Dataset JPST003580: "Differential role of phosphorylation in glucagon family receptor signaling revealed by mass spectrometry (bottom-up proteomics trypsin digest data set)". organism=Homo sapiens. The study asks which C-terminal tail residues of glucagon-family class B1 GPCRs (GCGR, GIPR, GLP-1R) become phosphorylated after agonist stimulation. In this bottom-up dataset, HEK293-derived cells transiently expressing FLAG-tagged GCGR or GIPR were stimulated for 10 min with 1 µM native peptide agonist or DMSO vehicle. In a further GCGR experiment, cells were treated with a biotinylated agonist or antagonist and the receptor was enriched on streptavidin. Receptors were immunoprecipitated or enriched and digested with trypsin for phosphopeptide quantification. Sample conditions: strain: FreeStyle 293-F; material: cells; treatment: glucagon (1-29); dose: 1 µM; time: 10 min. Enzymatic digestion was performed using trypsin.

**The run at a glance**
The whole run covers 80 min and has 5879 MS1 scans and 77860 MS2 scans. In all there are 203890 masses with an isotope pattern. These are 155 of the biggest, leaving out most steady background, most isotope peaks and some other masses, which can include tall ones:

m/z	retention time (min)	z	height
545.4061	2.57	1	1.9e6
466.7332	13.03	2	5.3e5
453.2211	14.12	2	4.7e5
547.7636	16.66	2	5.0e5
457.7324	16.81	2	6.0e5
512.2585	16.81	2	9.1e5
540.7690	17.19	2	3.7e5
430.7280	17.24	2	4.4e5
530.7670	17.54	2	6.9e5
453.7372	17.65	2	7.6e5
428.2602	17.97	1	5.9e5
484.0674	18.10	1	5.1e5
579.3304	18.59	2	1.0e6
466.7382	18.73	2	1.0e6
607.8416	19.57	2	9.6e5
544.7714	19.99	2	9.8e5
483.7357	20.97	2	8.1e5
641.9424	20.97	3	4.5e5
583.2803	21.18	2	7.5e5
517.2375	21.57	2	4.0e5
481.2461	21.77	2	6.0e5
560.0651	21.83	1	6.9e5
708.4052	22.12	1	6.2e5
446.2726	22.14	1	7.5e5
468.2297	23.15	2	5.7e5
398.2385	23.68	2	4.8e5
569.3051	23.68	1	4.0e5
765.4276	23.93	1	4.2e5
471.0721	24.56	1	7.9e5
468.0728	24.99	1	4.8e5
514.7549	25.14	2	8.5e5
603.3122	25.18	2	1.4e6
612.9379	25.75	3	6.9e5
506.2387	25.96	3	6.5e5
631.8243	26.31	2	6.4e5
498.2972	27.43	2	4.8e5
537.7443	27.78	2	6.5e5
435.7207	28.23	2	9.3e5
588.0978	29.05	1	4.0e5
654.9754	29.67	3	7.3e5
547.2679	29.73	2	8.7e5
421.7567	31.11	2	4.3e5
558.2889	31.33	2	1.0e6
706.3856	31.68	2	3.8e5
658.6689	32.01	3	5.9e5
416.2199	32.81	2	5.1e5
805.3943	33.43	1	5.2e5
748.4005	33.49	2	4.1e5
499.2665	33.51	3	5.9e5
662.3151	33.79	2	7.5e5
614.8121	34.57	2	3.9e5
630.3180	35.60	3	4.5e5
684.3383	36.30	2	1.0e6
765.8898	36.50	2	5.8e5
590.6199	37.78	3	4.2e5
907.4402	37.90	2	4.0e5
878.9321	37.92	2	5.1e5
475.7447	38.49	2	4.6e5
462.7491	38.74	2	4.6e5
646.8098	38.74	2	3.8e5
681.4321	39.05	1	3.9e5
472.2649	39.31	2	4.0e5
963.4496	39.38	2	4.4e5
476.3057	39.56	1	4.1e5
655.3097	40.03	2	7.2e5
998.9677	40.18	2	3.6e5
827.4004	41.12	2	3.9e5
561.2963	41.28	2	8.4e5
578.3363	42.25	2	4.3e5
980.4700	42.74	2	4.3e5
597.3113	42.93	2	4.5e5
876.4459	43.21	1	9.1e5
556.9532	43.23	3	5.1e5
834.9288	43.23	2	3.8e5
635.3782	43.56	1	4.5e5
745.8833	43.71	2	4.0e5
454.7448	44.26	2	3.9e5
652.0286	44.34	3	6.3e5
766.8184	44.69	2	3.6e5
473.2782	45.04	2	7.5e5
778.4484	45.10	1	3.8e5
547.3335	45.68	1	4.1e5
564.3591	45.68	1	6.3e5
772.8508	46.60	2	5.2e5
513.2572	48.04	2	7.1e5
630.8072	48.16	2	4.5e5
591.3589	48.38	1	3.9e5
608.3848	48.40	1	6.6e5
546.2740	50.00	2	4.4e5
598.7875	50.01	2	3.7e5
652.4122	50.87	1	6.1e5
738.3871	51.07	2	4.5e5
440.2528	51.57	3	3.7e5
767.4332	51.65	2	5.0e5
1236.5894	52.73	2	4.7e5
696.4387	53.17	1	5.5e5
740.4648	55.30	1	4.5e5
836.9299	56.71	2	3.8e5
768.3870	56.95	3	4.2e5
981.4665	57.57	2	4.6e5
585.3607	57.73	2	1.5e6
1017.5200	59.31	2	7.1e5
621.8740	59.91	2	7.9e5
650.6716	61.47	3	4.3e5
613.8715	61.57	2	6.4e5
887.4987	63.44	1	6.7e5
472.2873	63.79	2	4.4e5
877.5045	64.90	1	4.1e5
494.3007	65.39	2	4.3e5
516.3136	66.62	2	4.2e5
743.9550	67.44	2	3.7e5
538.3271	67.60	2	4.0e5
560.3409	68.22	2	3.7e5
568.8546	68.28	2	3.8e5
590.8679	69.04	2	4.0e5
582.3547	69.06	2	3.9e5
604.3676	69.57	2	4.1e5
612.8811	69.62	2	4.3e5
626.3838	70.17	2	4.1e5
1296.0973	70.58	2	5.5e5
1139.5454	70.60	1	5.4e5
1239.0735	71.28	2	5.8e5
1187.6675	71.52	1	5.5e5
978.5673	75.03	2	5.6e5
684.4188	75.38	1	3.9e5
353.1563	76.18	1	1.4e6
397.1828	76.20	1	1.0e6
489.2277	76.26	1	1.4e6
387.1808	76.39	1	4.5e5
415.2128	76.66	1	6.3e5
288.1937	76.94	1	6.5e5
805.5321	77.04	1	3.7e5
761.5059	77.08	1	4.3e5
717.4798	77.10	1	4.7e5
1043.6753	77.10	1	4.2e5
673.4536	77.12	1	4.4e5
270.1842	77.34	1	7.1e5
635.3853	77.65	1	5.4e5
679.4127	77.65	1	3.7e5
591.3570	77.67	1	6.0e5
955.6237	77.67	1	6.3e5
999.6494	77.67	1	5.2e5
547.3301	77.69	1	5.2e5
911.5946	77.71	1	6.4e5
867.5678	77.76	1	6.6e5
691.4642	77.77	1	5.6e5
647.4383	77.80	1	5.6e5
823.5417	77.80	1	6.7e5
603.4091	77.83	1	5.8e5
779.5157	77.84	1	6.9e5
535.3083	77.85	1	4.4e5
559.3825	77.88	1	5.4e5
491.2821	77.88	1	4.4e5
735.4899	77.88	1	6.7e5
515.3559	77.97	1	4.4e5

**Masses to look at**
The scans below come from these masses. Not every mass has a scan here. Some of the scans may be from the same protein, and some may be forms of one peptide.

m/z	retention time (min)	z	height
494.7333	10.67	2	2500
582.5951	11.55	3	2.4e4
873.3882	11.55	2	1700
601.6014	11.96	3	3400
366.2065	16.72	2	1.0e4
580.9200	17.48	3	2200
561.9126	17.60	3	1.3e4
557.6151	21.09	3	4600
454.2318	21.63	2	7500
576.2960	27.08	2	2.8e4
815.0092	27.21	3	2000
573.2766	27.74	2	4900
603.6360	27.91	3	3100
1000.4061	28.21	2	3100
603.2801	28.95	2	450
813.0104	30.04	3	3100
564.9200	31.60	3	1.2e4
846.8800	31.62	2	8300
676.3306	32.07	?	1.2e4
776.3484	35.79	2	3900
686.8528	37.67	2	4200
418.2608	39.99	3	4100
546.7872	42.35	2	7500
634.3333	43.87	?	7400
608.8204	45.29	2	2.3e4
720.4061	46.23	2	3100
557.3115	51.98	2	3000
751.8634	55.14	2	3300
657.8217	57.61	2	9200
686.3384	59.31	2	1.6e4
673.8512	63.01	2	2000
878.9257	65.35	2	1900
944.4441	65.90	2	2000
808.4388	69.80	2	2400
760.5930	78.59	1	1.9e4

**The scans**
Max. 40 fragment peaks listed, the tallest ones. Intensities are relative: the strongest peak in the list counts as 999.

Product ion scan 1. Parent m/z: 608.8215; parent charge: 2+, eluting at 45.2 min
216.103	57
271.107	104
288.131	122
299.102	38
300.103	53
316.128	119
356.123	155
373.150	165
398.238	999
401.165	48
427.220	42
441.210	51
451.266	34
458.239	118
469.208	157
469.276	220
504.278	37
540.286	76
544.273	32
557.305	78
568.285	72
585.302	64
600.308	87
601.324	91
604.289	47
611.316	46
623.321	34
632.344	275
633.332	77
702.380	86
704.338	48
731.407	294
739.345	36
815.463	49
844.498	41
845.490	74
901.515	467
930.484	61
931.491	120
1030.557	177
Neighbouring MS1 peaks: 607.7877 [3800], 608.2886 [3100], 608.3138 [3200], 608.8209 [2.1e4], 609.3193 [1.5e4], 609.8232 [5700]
Suggested sequence: WEGLVYAPPGK
Match probability: 99%
Alternative assignments: none found
Fragment matches:
y4+: 398.24
y5+: 469.28
y6+: 632.34
y7+: 731.41
y8+: 844.50
y9+: 901.52
y9++: 451.27
y10+: 1030.56
b2+: 316.13
b3+: 373.15
b5+: 585.30
a2+: 288.13
a5+: 557.31
p-NH3++: 600.31

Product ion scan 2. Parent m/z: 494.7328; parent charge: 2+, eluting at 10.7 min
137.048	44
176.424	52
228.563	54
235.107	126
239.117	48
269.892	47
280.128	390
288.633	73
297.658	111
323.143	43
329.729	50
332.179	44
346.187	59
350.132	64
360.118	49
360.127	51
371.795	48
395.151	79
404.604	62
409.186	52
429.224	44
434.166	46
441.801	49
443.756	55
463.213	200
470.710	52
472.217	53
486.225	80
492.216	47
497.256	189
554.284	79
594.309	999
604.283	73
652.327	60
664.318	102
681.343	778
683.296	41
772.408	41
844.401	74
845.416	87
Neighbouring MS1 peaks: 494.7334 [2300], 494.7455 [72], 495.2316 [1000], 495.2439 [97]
Suggested sequence: (cam)-SYSPAHNR
Match probability: 80%
Alternative assignments: another sequence or form (20%)
Fragment matches:
y4+: 497.26
y5+: 594.31
y5++: 297.66
y6+: 681.34
y7+: 844.40
b3+: 395.15
b4+: 492.22
y6-NH3+: 664.32
a2+: 280.13
p-NH3++: 486.23
int(AHN): 323.14

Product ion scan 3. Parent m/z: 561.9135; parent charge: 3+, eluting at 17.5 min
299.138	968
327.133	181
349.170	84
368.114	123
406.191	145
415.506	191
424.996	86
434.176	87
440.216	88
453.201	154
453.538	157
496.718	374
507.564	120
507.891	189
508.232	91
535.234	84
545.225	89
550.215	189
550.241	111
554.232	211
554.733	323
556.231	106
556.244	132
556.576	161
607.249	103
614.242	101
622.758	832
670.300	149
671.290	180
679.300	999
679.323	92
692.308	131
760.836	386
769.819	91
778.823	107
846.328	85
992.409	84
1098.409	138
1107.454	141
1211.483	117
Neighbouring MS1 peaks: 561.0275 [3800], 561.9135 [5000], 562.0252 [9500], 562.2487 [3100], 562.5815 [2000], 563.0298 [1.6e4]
Suggested sequence: YYLHDDREGEGSDK
Match probability: 99%
Alternative assignments: none found
Fragment matches:
y3+: 349.17
y4+: 406.19
y5+: 535.23
y9+: 992.41
y9++: 496.72
y10+: 1107.45
y10++: 554.23
y11++: 622.76
y11+++: 415.51
y12++: 679.30
y12+++: 453.20
y13++: 760.84
b2+: 327.13
b3+: 440.22
b5+: 692.31
y10-H2O++: 545.23
y11-NH3++: 614.24
y12-H2O++: 670.30
a2+: 299.14
p-NH3+++: 556.23
y12+++ iso1: 453.54

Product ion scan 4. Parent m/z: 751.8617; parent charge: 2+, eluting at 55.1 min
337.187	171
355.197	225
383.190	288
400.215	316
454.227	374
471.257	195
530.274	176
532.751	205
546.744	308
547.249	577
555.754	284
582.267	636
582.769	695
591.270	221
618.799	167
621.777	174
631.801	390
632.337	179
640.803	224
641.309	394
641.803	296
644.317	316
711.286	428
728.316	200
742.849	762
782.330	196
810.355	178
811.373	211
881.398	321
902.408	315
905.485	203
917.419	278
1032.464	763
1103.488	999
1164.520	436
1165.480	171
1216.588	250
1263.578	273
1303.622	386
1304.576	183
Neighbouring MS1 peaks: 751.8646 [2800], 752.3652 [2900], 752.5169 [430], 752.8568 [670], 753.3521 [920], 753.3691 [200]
Suggested sequence: QASLADC(cam)LNHAVGF
Match probability: 99%
Alternative assignments: none found
Fragment matches:
y5+: 530.27
y6+: 644.32
y8+: 917.42
y9+: 1032.46
y10+: 1103.49
y11+: 1216.59
y12+: 1303.62
b4+: 400.22
b5+: 471.26
b10++: 555.75
b11++: 591.27
b12++: 640.80
b4-NH3+: 383.19
b5-NH3+: 454.23
b7-H2O+: 728.32
b10-H2O++: 546.74
b10-NH3++: 547.25
b11-NH3+: 1164.52
b11-H2O++: 582.27
b11-NH3++: 582.77
b12-NH3+: 1263.58
b12-H2O++: 631.80
p-H2O++: 742.85

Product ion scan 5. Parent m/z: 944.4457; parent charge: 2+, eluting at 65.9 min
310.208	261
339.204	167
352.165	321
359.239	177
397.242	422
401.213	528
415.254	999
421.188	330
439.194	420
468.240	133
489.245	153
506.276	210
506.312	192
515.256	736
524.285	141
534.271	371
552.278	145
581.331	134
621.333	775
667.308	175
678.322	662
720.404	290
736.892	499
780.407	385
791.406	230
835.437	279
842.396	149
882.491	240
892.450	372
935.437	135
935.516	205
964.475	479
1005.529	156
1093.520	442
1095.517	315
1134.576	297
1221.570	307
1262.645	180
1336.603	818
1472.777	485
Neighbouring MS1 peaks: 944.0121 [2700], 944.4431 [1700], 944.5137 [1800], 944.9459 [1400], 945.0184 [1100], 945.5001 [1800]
Suggested sequence: GFFSIDQEEDVDFLAR
Match probability: 99%
Alternative assignments: none found
Fragment matches:
y3+: 359.24
y4+: 506.31
y5+: 621.33
y6+: 720.40
y7+: 835.44
y8+: 964.48
y9+: 1093.52
y10+: 1221.57
y11+: 1336.60
y14++: 842.40
b3+: 352.17
b4+: 439.19
b5+: 552.28
b6+: 667.31
b4-H2O+: 421.19
b5-H2O+: 534.27
a5+: 524.29
p-H2O++: 935.44

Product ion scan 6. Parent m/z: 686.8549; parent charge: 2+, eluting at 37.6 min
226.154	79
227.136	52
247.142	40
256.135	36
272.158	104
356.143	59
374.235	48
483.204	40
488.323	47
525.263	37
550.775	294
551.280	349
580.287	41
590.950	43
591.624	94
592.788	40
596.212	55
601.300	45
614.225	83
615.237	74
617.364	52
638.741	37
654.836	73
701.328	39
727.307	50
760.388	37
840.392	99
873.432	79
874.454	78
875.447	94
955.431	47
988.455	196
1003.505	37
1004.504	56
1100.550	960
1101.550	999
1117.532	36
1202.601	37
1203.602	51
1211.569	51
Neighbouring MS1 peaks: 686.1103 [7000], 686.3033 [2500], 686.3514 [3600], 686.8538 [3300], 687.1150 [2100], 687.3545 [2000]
Suggested sequence: VATLDETEELPR
Match probability: 45%
Alternative assignments: another sequence or form (55%)
Fragment matches:
y7+: 873.43
y9++: 551.28
y10+: 1202.60
b3+: 272.16
b9+: 988.46
b10+: 1101.55
y10-H2O++: 592.79
y10+ iso1: 1203.60

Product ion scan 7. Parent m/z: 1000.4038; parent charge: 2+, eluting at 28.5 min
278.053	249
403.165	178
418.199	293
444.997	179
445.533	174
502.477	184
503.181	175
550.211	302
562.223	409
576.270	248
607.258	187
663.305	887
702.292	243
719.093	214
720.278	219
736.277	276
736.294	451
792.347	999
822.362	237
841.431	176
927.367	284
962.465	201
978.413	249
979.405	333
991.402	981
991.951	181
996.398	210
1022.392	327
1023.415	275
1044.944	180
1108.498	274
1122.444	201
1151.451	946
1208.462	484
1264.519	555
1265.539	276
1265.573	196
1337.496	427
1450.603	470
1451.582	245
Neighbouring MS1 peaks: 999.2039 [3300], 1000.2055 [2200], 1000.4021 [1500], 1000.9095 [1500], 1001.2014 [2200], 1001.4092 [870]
Suggested sequence: FSGEEGEIEDDESGTENR
Match probability: 90%
Alternative assignments: none found
Fragment matches:
y3+: 418.20
y5+: 576.27
y6+: 663.31
y7+: 792.35
y9+: 1022.39
y10+: 1151.45
y11+: 1264.52
y13+: 1450.60
b5+: 550.21
b7+: 736.28
b9+: 978.41
b11+: 1208.46
b12+: 1337.50
b4-H2O+: 403.17
p-H2O++: 991.40

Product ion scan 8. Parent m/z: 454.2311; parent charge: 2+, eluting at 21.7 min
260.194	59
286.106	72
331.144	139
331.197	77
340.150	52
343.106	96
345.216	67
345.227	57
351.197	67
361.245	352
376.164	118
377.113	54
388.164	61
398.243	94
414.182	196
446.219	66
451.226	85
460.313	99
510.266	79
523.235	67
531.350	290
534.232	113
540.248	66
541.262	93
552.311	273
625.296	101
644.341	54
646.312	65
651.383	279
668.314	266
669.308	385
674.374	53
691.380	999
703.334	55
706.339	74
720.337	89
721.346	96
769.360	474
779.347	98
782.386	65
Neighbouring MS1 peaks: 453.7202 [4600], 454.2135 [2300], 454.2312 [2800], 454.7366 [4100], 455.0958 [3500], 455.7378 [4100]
Suggested sequence: SEC(cam)AVTLK
Match probability: 99%
Alternative assignments: none found
Fragment matches:
y2+: 260.19
y3+: 361.25
y4+: 460.31
y5+: 531.35
y6+: 691.38
b3+: 377.11
int(C(cam)AV): 331.14

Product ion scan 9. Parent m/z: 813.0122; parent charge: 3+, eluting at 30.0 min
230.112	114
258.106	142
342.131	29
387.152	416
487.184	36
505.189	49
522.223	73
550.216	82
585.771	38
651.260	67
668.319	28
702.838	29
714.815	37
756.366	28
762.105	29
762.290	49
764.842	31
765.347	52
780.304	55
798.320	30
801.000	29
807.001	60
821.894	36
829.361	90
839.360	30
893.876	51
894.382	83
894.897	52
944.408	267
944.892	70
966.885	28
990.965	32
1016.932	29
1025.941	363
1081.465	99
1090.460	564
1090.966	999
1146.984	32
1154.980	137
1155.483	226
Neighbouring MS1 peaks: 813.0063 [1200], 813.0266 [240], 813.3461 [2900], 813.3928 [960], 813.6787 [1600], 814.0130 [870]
Suggested sequence: (cam)-AEEYTEETEEREESTTGFDK
Match probability: 40%
Alternative assignments: another sequence or form (60%)
Fragment matches:
y6+: 668.32
y13++: 764.84
y14++: 829.36
y15++: 893.88
y16++: 944.41
y17++: 1025.94
y18++: 1090.46
y19++: 1154.98
b2+: 258.11
b3+: 387.15
b4+: 550.22
b5+: 651.26
b6+: 780.30
y17-H2O++: 1016.93
y18-H2O++: 1081.47
b6-H2O+: 762.29
a2+: 230.11
a4+: 522.22
p-H2O+++: 807.00
y13++ iso1: 765.35
y15++ iso1: 894.38
y18++ iso1: 1090.97
y19++ iso1: 1155.48

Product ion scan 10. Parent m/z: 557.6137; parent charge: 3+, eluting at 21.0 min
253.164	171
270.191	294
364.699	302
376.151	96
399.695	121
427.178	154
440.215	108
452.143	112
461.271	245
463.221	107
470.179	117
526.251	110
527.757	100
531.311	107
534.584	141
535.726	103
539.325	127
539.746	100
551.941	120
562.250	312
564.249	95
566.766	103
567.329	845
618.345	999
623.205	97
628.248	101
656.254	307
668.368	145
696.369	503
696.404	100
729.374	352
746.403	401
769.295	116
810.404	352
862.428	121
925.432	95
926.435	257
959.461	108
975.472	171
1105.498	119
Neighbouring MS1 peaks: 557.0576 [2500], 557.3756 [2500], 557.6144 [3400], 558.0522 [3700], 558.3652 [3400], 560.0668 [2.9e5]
Suggested sequence: LRPAEENDQSAALEK
Match probability: 99%
Alternative assignments: none found
Fragment matches:
y5+: 531.31
y6+: 618.35
y7+: 746.40
y9+: 975.47
b2+: 270.19
b5+: 567.33
b6+: 696.37
b7+: 810.40
b8+: 925.43
b8++: 463.22
y7-NH3+: 729.37
y7-H2O++: 364.70
b2-NH3+: 253.16
b10-NH3++: 562.25
a5+: 539.33
a6+: 668.37
p-NH3+++: 551.94
int(PAEE): 427.18
int(PAEEND): 656.25

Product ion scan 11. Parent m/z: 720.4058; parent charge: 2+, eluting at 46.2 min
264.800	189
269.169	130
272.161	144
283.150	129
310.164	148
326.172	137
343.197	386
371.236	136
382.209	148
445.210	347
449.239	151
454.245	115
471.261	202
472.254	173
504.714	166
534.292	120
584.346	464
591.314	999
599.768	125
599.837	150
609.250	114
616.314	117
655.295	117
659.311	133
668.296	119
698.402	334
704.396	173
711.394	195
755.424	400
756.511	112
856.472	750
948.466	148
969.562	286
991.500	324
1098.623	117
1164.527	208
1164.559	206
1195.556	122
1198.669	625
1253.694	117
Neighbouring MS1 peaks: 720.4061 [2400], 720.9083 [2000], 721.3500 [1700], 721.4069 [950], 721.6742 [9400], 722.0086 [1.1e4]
Suggested sequence: (cam)-LATQLTGPVMPVR
Match probability: 70%
Alternative assignments: another sequence or form (30%)
Fragment matches:
y3+: 371.24
y6+: 698.40
y7+: 755.42
y8+: 856.47
y9+: 969.56
y11+: 1198.67
y11++: 599.84
b3+: 343.20
b4+: 471.26
b5+: 584.35
y11-NH3++: 591.31
p-H2O++: 711.39
int(LTG): 272.16

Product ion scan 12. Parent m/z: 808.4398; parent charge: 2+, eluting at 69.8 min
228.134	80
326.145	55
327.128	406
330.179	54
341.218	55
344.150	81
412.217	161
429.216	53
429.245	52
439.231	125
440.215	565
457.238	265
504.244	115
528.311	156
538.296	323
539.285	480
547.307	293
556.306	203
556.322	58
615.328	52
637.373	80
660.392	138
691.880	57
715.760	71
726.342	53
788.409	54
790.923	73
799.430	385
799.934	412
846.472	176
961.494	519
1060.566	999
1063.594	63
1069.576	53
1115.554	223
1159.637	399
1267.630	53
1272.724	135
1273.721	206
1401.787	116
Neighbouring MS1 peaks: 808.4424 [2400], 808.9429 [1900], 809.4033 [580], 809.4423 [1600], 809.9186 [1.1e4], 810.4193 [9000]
Suggested sequence: QSQLVVDWLESIAK
Match probability: 99%
Alternative assignments: none found
Fragment matches:
y5+: 547.31
y6+: 660.39
y7+: 846.47
y8+: 961.49
y9+: 1060.57
y10+: 1159.64
y11+: 1272.72
b3+: 344.15
b4+: 457.24
b5+: 556.31
b9+: 1069.58
y12-H2O++: 691.88
b3-H2O+: 326.15
b3-NH3+: 327.13
b4-H2O+: 439.23
b4-NH3+: 440.22
b5-H2O+: 538.30
b5-NH3+: 539.29
b6-H2O+: 637.37
b11-H2O+: 1267.63
a4+: 429.25
a5+: 528.31
p-H2O++: 799.43
p-NH3++: 799.93
int(QLV): 341.22
int(WLE): 429.22
y11+ iso1: 1273.72

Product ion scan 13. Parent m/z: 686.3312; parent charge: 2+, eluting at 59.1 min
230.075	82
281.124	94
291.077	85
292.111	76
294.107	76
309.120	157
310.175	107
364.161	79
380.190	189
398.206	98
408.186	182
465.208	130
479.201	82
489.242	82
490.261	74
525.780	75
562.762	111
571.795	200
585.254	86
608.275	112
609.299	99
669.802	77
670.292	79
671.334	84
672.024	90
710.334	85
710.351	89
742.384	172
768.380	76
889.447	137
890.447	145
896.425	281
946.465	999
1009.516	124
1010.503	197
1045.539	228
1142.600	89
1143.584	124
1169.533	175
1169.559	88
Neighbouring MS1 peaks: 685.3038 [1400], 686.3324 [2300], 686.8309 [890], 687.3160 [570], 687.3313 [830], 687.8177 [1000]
Suggested sequence: (cam)-DGPVGFADFVYK
Match probability: 55%
Alternative assignments: D(cam)GPVGFADFVYK (15%); another sequence or form (30%)
Same sequence; the site is what is uncertain.
Fragment matches (best match):
y2+: 310.18
y5+: 671.33
y6+: 742.38
y7+: 889.45
y8+: 946.47
y9+: 1045.54
y10+: 1142.60
y10++: 571.80
b2+: 230.08
b3-H2O+: 309.12
b4-H2O+: 408.19
b5-H2O+: 465.21
y7+ iso1: 890.45

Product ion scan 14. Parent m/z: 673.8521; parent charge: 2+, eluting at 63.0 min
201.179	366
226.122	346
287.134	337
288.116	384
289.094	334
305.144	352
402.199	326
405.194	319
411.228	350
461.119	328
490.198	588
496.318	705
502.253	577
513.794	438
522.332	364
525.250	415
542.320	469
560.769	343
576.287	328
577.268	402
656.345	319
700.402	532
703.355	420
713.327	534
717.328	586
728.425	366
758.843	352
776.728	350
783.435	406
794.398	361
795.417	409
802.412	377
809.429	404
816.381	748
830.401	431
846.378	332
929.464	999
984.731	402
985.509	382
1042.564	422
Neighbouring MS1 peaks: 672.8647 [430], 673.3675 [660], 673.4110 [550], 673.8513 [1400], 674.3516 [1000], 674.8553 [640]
Suggested sequence: LVESLC(cam)QVLQSA
Match probability: 80%
Alternative assignments: another sequence or form (20%)
Fragment matches:
y3+: 305.14
b5+: 542.32
b7+: 830.40
b8+: 929.46
b9+: 1042.56
y3-H2O+: 287.13
y3-NH3+: 288.12
b4-H2O+: 411.23
a7+: 802.41
int(ESLC(cam)): 490.20

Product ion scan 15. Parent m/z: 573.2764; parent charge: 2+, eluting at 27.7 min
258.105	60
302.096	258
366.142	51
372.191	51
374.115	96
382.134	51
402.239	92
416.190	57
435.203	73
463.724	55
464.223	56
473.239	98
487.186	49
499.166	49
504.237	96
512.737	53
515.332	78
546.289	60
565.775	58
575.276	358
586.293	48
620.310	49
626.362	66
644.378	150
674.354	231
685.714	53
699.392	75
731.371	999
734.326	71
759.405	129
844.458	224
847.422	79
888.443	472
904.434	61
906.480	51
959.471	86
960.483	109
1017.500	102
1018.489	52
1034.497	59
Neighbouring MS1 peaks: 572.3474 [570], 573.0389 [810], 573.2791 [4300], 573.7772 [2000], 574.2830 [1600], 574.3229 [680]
Suggested sequence: DADIGVAEAER
Match probability: 99%
Alternative assignments: none found
Fragment matches:
y4+: 504.24
y5+: 575.28
y6+: 674.35
y7+: 731.37
y8+: 844.46
y9+: 959.47
b3+: 302.10

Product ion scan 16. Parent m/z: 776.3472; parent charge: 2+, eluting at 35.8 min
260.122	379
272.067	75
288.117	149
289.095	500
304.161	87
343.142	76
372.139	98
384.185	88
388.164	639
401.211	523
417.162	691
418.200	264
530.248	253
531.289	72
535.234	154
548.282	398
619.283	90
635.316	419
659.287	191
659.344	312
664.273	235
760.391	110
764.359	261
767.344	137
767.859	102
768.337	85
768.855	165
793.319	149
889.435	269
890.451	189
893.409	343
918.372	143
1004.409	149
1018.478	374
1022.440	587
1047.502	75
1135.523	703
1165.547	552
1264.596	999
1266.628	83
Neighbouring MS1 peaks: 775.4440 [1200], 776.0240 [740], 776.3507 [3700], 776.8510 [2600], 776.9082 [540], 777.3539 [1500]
Suggested sequence: (cam)-TEELEEESFPER
Match probability: 70%
Alternative assignments: another sequence or form (30%)
Fragment matches:
y2+: 304.16
y3+: 401.21
y4+: 548.28
y5+: 635.32
y6+: 764.36
y7+: 893.41
y8+: 1022.44
y9+: 1135.52
b2+: 288.12
b3+: 417.16
b4+: 530.25
b5+: 659.29
b8+: 1004.41
y3-NH3+: 384.19
a2+: 260.12
p-H2O++: 767.34

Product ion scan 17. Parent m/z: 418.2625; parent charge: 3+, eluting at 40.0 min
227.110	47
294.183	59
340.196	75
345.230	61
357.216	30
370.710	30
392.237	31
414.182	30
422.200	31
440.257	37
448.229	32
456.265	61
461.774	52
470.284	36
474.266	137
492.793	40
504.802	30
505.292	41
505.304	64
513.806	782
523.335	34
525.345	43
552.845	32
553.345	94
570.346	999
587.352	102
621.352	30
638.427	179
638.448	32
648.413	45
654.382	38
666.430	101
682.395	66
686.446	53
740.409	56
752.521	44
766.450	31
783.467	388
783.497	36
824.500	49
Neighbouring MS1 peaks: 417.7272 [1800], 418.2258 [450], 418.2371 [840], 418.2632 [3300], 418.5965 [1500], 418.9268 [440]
Suggested sequence: LLSRPVLEGLR
Match probability: 99%
Alternative assignments: none found
Fragment matches:
y3+: 345.23
y4+: 474.27
y5+: 587.35
y5++: 294.18
y7+: 783.47
y7++: 392.24
y8++: 470.28
y9++: 513.81
y10++: 570.35
b6+: 666.43
y4-H2O+: 456.27
y7-NH3+: 766.45
y8-NH3++: 461.77
y9-H2O++: 504.80
y9-NH3++: 505.29
b6-H2O+: 648.41

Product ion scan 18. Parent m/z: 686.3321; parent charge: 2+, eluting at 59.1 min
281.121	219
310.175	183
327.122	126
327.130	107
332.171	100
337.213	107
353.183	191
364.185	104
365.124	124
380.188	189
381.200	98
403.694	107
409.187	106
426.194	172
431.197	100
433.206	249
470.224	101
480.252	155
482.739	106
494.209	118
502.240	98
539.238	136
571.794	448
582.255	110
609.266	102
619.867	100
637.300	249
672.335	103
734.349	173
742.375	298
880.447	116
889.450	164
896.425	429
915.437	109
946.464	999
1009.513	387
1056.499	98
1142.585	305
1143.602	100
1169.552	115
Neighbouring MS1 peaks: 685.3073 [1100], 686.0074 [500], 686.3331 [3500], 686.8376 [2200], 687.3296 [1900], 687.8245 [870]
Suggested sequence: (cam)-DGPVGFADFVYK
Match probability: 70%
Alternative assignments: another sequence or form (30%)
Fragment matches:
y2+: 310.18
y6+: 742.38
y7+: 889.45
y8+: 946.46
y10+: 1142.59
y10++: 571.79
b3+: 327.13
b4+: 426.19
int(ADFV): 433.21

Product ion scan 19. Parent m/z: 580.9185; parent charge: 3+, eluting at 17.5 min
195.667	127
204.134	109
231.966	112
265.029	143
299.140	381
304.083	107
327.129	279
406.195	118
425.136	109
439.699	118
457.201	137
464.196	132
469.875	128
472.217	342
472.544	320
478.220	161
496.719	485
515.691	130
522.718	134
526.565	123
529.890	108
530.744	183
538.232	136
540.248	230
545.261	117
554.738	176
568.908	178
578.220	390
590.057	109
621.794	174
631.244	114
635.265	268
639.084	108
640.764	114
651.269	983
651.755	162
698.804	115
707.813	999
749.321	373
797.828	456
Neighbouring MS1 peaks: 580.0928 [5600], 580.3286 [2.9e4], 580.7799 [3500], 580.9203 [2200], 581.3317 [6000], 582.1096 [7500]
Suggested sequence: YYLH(cam)DDREGEGSDK
Match probability: 30%
Alternative assignments: YYLHD(cam)DREGEGSDK (10%); another sequence or form (60%)
Same sequence; the site is what is uncertain.
Fragment matches (best match):
y4+: 406.20
y9++: 496.72
y11++: 651.27
y12++: 707.81
y13+++: 526.57
b2+: 327.13
b5+: 749.32
b13++: 797.83
y12-H2O++: 698.80
a2+: 299.14
int(REGE): 472.22

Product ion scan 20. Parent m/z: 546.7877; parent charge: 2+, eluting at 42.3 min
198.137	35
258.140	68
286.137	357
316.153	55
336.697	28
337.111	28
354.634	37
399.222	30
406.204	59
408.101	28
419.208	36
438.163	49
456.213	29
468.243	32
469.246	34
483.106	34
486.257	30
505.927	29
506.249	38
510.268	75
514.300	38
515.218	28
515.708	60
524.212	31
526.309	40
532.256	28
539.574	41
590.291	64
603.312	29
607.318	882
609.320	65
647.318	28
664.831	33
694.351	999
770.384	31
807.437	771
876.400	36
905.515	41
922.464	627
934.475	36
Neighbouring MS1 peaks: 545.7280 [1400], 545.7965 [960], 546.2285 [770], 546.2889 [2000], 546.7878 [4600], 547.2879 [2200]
Suggested sequence: (cam)-IDISPSTFR
Match probability: 85%
Alternative assignments: another sequence or form (15%)
Fragment matches:
y4+: 510.27
y5+: 607.32
y6+: 694.35
y7+: 807.44
y8+: 922.46
b2+: 286.14
b3+: 399.22
b4+: 486.26
y3-NH3+: 406.20
y5-NH3+: 590.29
b4-H2O+: 468.24
int(DIS): 316.15

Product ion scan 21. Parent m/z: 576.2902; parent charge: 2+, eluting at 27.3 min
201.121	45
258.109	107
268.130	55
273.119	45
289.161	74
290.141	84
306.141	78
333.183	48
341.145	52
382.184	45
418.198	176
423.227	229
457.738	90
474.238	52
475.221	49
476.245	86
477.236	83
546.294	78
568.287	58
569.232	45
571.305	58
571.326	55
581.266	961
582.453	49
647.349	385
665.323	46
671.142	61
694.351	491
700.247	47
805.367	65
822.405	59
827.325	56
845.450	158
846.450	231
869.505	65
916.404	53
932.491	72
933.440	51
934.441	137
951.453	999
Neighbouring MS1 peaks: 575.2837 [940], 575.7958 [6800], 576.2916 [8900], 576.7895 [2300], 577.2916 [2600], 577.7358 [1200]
Suggested sequence: TVEQIYQDR
Match probability: 99%
Alternative assignments: none found
Fragment matches:
y2+: 290.14
y3+: 418.20
y4+: 581.27
y5+: 694.35
y6+: 822.41
y7+: 951.45
b2+: 201.12
b5+: 571.31
y2-NH3+: 273.12
y6-NH3+: 805.37
y7-H2O+: 933.44
y7-NH3+: 934.44
int(EQ): 258.11

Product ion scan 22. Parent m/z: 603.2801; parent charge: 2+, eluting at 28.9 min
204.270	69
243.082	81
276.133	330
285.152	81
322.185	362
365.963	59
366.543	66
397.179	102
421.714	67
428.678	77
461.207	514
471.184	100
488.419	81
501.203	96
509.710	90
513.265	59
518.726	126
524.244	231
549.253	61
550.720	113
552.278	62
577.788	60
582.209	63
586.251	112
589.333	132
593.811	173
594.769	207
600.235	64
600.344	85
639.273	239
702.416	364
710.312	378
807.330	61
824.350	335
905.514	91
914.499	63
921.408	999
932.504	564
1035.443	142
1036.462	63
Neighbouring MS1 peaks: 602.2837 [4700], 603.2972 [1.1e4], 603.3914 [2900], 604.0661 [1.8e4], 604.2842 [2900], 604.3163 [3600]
Suggested sequence: GLNPNADSDFR
Match probability: 99%
Alternative assignments: none found
Fragment matches:
y2+: 322.19
y4+: 524.24
y5+: 639.27
y6+: 710.31
y7+: 824.35
y8+: 921.41
y8++: 461.21
y9+: 1035.44
b3+: 285.15
y7-NH3+: 807.33
y9-NH3++: 509.71
p-NH3++: 594.77
int(NPNA): 397.18

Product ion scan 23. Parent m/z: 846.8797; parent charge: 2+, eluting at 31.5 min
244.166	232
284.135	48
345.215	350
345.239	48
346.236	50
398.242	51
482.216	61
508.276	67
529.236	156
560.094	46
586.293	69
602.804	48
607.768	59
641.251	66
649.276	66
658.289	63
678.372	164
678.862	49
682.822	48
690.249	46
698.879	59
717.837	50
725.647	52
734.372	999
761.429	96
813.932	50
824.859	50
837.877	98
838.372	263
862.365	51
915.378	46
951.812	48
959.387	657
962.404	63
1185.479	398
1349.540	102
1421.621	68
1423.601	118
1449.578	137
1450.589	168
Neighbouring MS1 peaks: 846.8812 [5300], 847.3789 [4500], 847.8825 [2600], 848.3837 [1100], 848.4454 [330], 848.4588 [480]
Suggested sequence: NREEEWDPEYTPK
Match probability: 99%
Alternative assignments: none found
Fragment matches:
y2+: 244.17
y3+: 345.22
y4+: 508.28
y6+: 734.37
b4+: 529.24
b5+: 658.29
b7+: 959.39
b9+: 1185.48
b11+: 1449.58
b5-NH3+: 641.25
p-H2O++: 837.88
p-NH3++: 838.37
b11+ iso1: 1450.59

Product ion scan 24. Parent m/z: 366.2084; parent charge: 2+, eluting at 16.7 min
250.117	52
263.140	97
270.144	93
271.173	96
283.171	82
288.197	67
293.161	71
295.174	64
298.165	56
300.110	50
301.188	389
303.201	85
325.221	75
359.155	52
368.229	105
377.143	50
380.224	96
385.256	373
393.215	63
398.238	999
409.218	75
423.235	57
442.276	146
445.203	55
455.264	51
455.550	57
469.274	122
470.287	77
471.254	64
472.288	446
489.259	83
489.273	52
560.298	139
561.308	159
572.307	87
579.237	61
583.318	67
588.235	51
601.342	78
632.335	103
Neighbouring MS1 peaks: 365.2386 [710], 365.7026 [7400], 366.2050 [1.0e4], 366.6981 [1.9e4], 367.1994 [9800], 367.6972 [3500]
Compared with scan 1, the neutral mass is about 485.23 Da lighter. Recurring here: scan 1's y4+, y5+ and y6+.
Suggested sequence: VYAPPGK
Match probability: 95%
Alternative assignments: none found
Fragment matches:
y3+: 301.19
y4+: 398.24
y5+: 469.27
y6+: 632.34
b2+: 263.14

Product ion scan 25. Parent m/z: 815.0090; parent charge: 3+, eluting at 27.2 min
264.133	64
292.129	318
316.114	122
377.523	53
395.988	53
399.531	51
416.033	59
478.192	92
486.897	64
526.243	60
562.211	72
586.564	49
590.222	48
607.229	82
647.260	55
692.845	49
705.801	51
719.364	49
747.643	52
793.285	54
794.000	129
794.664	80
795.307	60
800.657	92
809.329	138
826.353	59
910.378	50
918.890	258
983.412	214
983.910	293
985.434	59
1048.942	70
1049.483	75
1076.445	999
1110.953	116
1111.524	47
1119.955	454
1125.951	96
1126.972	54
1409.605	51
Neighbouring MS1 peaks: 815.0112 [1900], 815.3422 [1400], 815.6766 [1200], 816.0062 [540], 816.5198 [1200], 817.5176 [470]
Suggested sequence: (cam)-FSGEEGEIEDDESGTENREEK
Match probability: 35%
Alternative assignments: another sequence or form (65%)
Fragment matches:
y9+: 1049.48
y16++: 918.89
y17++: 983.41
y19++: 1076.45
y20++: 1119.96
b2+: 292.13
b4+: 478.19
b5+: 607.23
b7+: 793.29
y16-NH3++: 910.38
y20-H2O++: 1110.95
a2+: 264.13
p-NH3+++: 809.33
int(GEE): 316.11
y17++ iso1: 983.91

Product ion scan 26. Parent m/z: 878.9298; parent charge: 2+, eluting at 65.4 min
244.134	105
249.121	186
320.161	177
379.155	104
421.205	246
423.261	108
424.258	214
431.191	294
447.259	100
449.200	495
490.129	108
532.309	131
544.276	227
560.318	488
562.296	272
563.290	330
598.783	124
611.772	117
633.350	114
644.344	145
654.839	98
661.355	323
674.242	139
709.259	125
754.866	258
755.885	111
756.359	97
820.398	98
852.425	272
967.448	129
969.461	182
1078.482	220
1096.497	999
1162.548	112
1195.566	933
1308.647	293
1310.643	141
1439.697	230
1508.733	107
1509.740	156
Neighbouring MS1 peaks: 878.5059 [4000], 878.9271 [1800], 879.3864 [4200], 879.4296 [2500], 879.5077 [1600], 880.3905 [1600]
Suggested sequence: TFAELVEDYEHYIK
Match probability: 99%
Alternative assignments: none found
Fragment matches:
y3+: 423.26
y4+: 560.32
y6+: 852.43
y7+: 967.45
y8+: 1096.50
y9+: 1195.57
y10+: 1308.65
y12+: 1508.73
y12++: 754.87
b2+: 249.12
b3+: 320.16
b4+: 449.20
b5+: 562.30
b6+: 661.36
y8-H2O+: 1078.48
b4-H2O+: 431.19
b5-H2O+: 544.28
a4+: 421.21
y12+ iso1: 1509.74

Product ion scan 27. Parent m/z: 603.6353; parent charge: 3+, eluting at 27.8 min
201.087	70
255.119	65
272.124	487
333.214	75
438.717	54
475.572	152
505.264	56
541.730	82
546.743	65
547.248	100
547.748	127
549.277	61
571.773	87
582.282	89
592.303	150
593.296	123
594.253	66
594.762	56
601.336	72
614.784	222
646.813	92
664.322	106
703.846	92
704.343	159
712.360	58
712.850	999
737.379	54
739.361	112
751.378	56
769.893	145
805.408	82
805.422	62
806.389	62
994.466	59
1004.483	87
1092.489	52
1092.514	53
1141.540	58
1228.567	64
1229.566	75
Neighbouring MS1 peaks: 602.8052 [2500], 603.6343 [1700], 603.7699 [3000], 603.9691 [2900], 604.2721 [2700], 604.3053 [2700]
Suggested sequence: AEALPVSHGAHFSGDVSK
Match probability: 99%
Alternative assignments: none found
Fragment matches:
y3+: 333.21
y5+: 505.26
y6+: 592.30
y7+: 739.36
y8++: 438.72
y10+: 1004.48
y11+: 1141.54
y12+: 1228.57
y12++: 614.78
y13++: 664.32
y14++: 712.85
b2+: 201.09
b3+: 272.12
b8+: 805.42
y14-H2O++: 703.85
y14-NH3++: 704.34
int(PVSHGA): 549.28
y12+ iso1: 1229.57

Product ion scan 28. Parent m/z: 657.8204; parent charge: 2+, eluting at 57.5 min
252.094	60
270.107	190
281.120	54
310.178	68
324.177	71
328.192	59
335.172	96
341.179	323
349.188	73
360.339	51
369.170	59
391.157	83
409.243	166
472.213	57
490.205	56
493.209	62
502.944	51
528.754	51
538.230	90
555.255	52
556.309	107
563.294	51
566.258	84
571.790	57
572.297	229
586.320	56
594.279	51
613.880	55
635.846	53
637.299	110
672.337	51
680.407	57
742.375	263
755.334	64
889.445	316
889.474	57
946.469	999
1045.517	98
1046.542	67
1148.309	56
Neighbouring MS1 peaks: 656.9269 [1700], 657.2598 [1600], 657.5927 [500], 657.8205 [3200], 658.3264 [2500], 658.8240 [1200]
Suggested sequence: DGPVGFADFVYK
Match probability: 99%
Alternative assignments: none found
Fragment matches:
y2+: 310.18
y3+: 409.24
y4+: 556.31
y6+: 742.38
y7+: 889.45
y8+: 946.47
y9+: 1045.52
y10++: 571.79
b3+: 270.11
b4+: 369.17
y10-NH3++: 563.29
b3-H2O+: 252.09
b6-H2O+: 555.26
a4+: 341.18
int(GFAD): 391.16

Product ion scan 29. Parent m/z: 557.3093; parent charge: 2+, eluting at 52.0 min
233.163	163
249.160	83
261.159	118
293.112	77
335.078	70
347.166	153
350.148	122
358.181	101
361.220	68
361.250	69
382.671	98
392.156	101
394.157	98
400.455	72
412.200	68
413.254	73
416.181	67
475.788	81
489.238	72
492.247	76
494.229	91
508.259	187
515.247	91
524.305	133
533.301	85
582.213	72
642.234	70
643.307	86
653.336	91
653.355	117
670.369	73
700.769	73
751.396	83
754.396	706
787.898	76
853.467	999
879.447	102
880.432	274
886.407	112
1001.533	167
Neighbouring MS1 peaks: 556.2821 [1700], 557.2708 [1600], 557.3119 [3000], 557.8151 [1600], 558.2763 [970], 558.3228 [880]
Suggested sequence: LFVTEYLTK
Match probability: 99%
Alternative assignments: none found
Fragment matches:
y3+: 361.25
y4+: 524.31
y5+: 653.36
y6+: 754.40
y7+: 853.47
b2+: 261.16
a2+: 233.16
int(EY): 293.11

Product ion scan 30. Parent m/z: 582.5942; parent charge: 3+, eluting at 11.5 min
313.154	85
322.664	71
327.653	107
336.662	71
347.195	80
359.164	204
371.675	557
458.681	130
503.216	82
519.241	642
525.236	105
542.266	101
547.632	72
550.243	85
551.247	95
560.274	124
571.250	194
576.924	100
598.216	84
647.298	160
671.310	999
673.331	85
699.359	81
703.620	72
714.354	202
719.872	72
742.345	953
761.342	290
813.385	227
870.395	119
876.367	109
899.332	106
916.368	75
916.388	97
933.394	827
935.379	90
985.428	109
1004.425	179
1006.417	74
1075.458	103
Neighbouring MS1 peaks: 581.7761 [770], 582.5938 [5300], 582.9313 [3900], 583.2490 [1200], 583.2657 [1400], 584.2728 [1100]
Suggested sequence: DSRPSQAAGDNQGDEAK
Match probability: 99%
Alternative assignments: none found
Fragment matches:
y3+: 347.20
y5+: 519.24
y6+: 647.30
y7+: 761.34
y8+: 876.37
y9+: 933.39
y10+: 1004.43
y11+: 1075.46
b3+: 359.16
b6+: 671.31
b7+: 742.35
b7++: 371.68
b8+: 813.39
b9+: 870.40
b10+: 985.43
b11++: 550.24
y9-NH3+: 916.37
y9-NH3++: 458.68
b5-H2O+: 525.24
a7+: 714.35
p-NH3+++: 576.92

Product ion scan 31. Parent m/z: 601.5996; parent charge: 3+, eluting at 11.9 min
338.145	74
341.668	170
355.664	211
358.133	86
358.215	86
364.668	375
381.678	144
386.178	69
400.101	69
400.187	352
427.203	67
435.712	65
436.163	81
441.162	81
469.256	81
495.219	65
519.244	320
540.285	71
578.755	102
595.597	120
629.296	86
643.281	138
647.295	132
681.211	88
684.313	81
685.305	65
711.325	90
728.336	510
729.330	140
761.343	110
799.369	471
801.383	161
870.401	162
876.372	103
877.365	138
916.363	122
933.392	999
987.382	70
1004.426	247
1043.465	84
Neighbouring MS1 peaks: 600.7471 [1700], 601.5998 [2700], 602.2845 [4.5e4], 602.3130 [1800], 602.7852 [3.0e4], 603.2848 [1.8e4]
Suggested sequence: (cam)-DSRPSQAAGDNQGDEAK
Match probability: 35%
Alternative assignments: another sequence or form (65%)
Fragment matches:
y5+: 519.24
y6+: 647.30
y7+: 761.34
y8+: 876.37
y9+: 933.39
y10+: 1004.43
b6+: 728.34
b6++: 364.67
b7+: 799.37
b7++: 400.19
b8+: 870.40
b8++: 435.71
b11++: 578.76
y6-H2O+: 629.30
y9-NH3+: 916.36
y10-NH3+: 987.38
y14-H2O++: 685.31
b6-H2O++: 355.66
p-H2O+++: 595.60
int(DNQ): 358.13
int(RPSQ): 469.26

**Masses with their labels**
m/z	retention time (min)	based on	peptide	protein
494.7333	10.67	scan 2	(cam)-SYSPAHNR (uncertain)	THRAP3, if the peptide is right
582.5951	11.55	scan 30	DSRPSQAAGDNQGDEAK	THRAP3
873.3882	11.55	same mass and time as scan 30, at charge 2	DSRPSQAAGDNQGDEAK	THRAP3
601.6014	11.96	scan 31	(cam)-DSRPSQAAGDNQGDEAK (only a guess)	THRAP3, if the peptide is right
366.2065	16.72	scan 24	VYAPPGK	THRAP3
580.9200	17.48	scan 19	YYLH(cam)DDREGEGSDK (only a guess)	THRAP3, if the peptide is right
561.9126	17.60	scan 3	YYLHDDREGEGSDK	THRAP3
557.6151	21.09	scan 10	LRPAEENDQSAALEK	XPOT
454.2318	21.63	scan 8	SEC(cam)AVTLK	XPOT
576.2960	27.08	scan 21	TVEQIYQDR	FLOT2
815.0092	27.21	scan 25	(cam)-FSGEEGEIEDDESGTENREEK (only a guess)	THRAP3, if the peptide is right
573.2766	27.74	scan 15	DADIGVAEAER	FLOT2
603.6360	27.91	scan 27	AEALPVSHGAHFSGDVSK	XPOT
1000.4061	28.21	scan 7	FSGEEGEIEDDESGTENR	THRAP3
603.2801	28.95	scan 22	GLNPNADSDFR	XPOT
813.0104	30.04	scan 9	(cam)-AEEYTEETEEREESTTGFDK (only a guess)	THRAP3, if the peptide is right
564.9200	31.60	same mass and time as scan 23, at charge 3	NREEEWDPEYTPK	THRAP3
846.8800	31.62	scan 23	NREEEWDPEYTPK	THRAP3
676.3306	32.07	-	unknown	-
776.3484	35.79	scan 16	(cam)-TEELEEESFPER (uncertain)	THRAP3, if the peptide is right
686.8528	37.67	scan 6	VATLDETEELPR (only a guess)	NUP107, if the peptide is right
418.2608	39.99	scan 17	LLSRPVLEGLR	DDX20
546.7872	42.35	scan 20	(cam)-IDISPSTFR	THRAP3
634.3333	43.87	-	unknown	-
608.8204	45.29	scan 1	WEGLVYAPPGK	THRAP3
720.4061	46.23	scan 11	(cam)-LATQLTGPVMPVR (uncertain)	RPL13, if the peptide is right
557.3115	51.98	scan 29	LFVTEYLTK	XPOT
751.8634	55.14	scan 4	QASLADC(cam)LNHAVGF	XPOT
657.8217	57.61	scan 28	DGPVGFADFVYK	XPOT
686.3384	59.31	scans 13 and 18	(cam)-DGPVGFADFVYK (uncertain)	XPOT, if the peptide is right
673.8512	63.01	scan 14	LVESLC(cam)QVLQSA (uncertain)	XPOT, if the peptide is right
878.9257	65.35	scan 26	TFAELVEDYEHYIK	DDX20
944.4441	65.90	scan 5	GFFSIDQEEDVDFLAR	XPOT
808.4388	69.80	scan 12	QSQLVVDWLESIAK	NUP107
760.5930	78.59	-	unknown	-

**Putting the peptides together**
- Scans 1, 3, 7, 20, 23, 24 and 30: 7 peptides of Thyroid hormone receptor-associated protein 3 (THRAP3, Q9Y2W1). These scans cover residues 186-202, 471-481, 679-687, 864-876, 880-893 and 927-944 of its 955 residues. Scans 2, 9, 16, 19, 25 and 31 may belong here too.
- Scans 4, 5, 8, 10, 22, 27, 28 and 29: 8 peptides of Exportin-T (XPOT, O43592). These scans cover residues 8-18, 112-120, 275-290, 457-474, 644-657, 777-791, 860-871 and 898-905 of its 962 residues. Scans 13, 14 and 18 may belong here too.
- Scans 15 and 21: 2 peptides of Flotillin-2 (FLOT2, Q14254). These scans cover residues 119-127 and 178-188 of its 428 residues.
- Scans 17 and 26: 2 peptides of Probable ATP-dependent RNA helicase DDX20 (DDX20, Q9UHI6). These scans cover residues 68-78 and 590-603 of its 824 residues.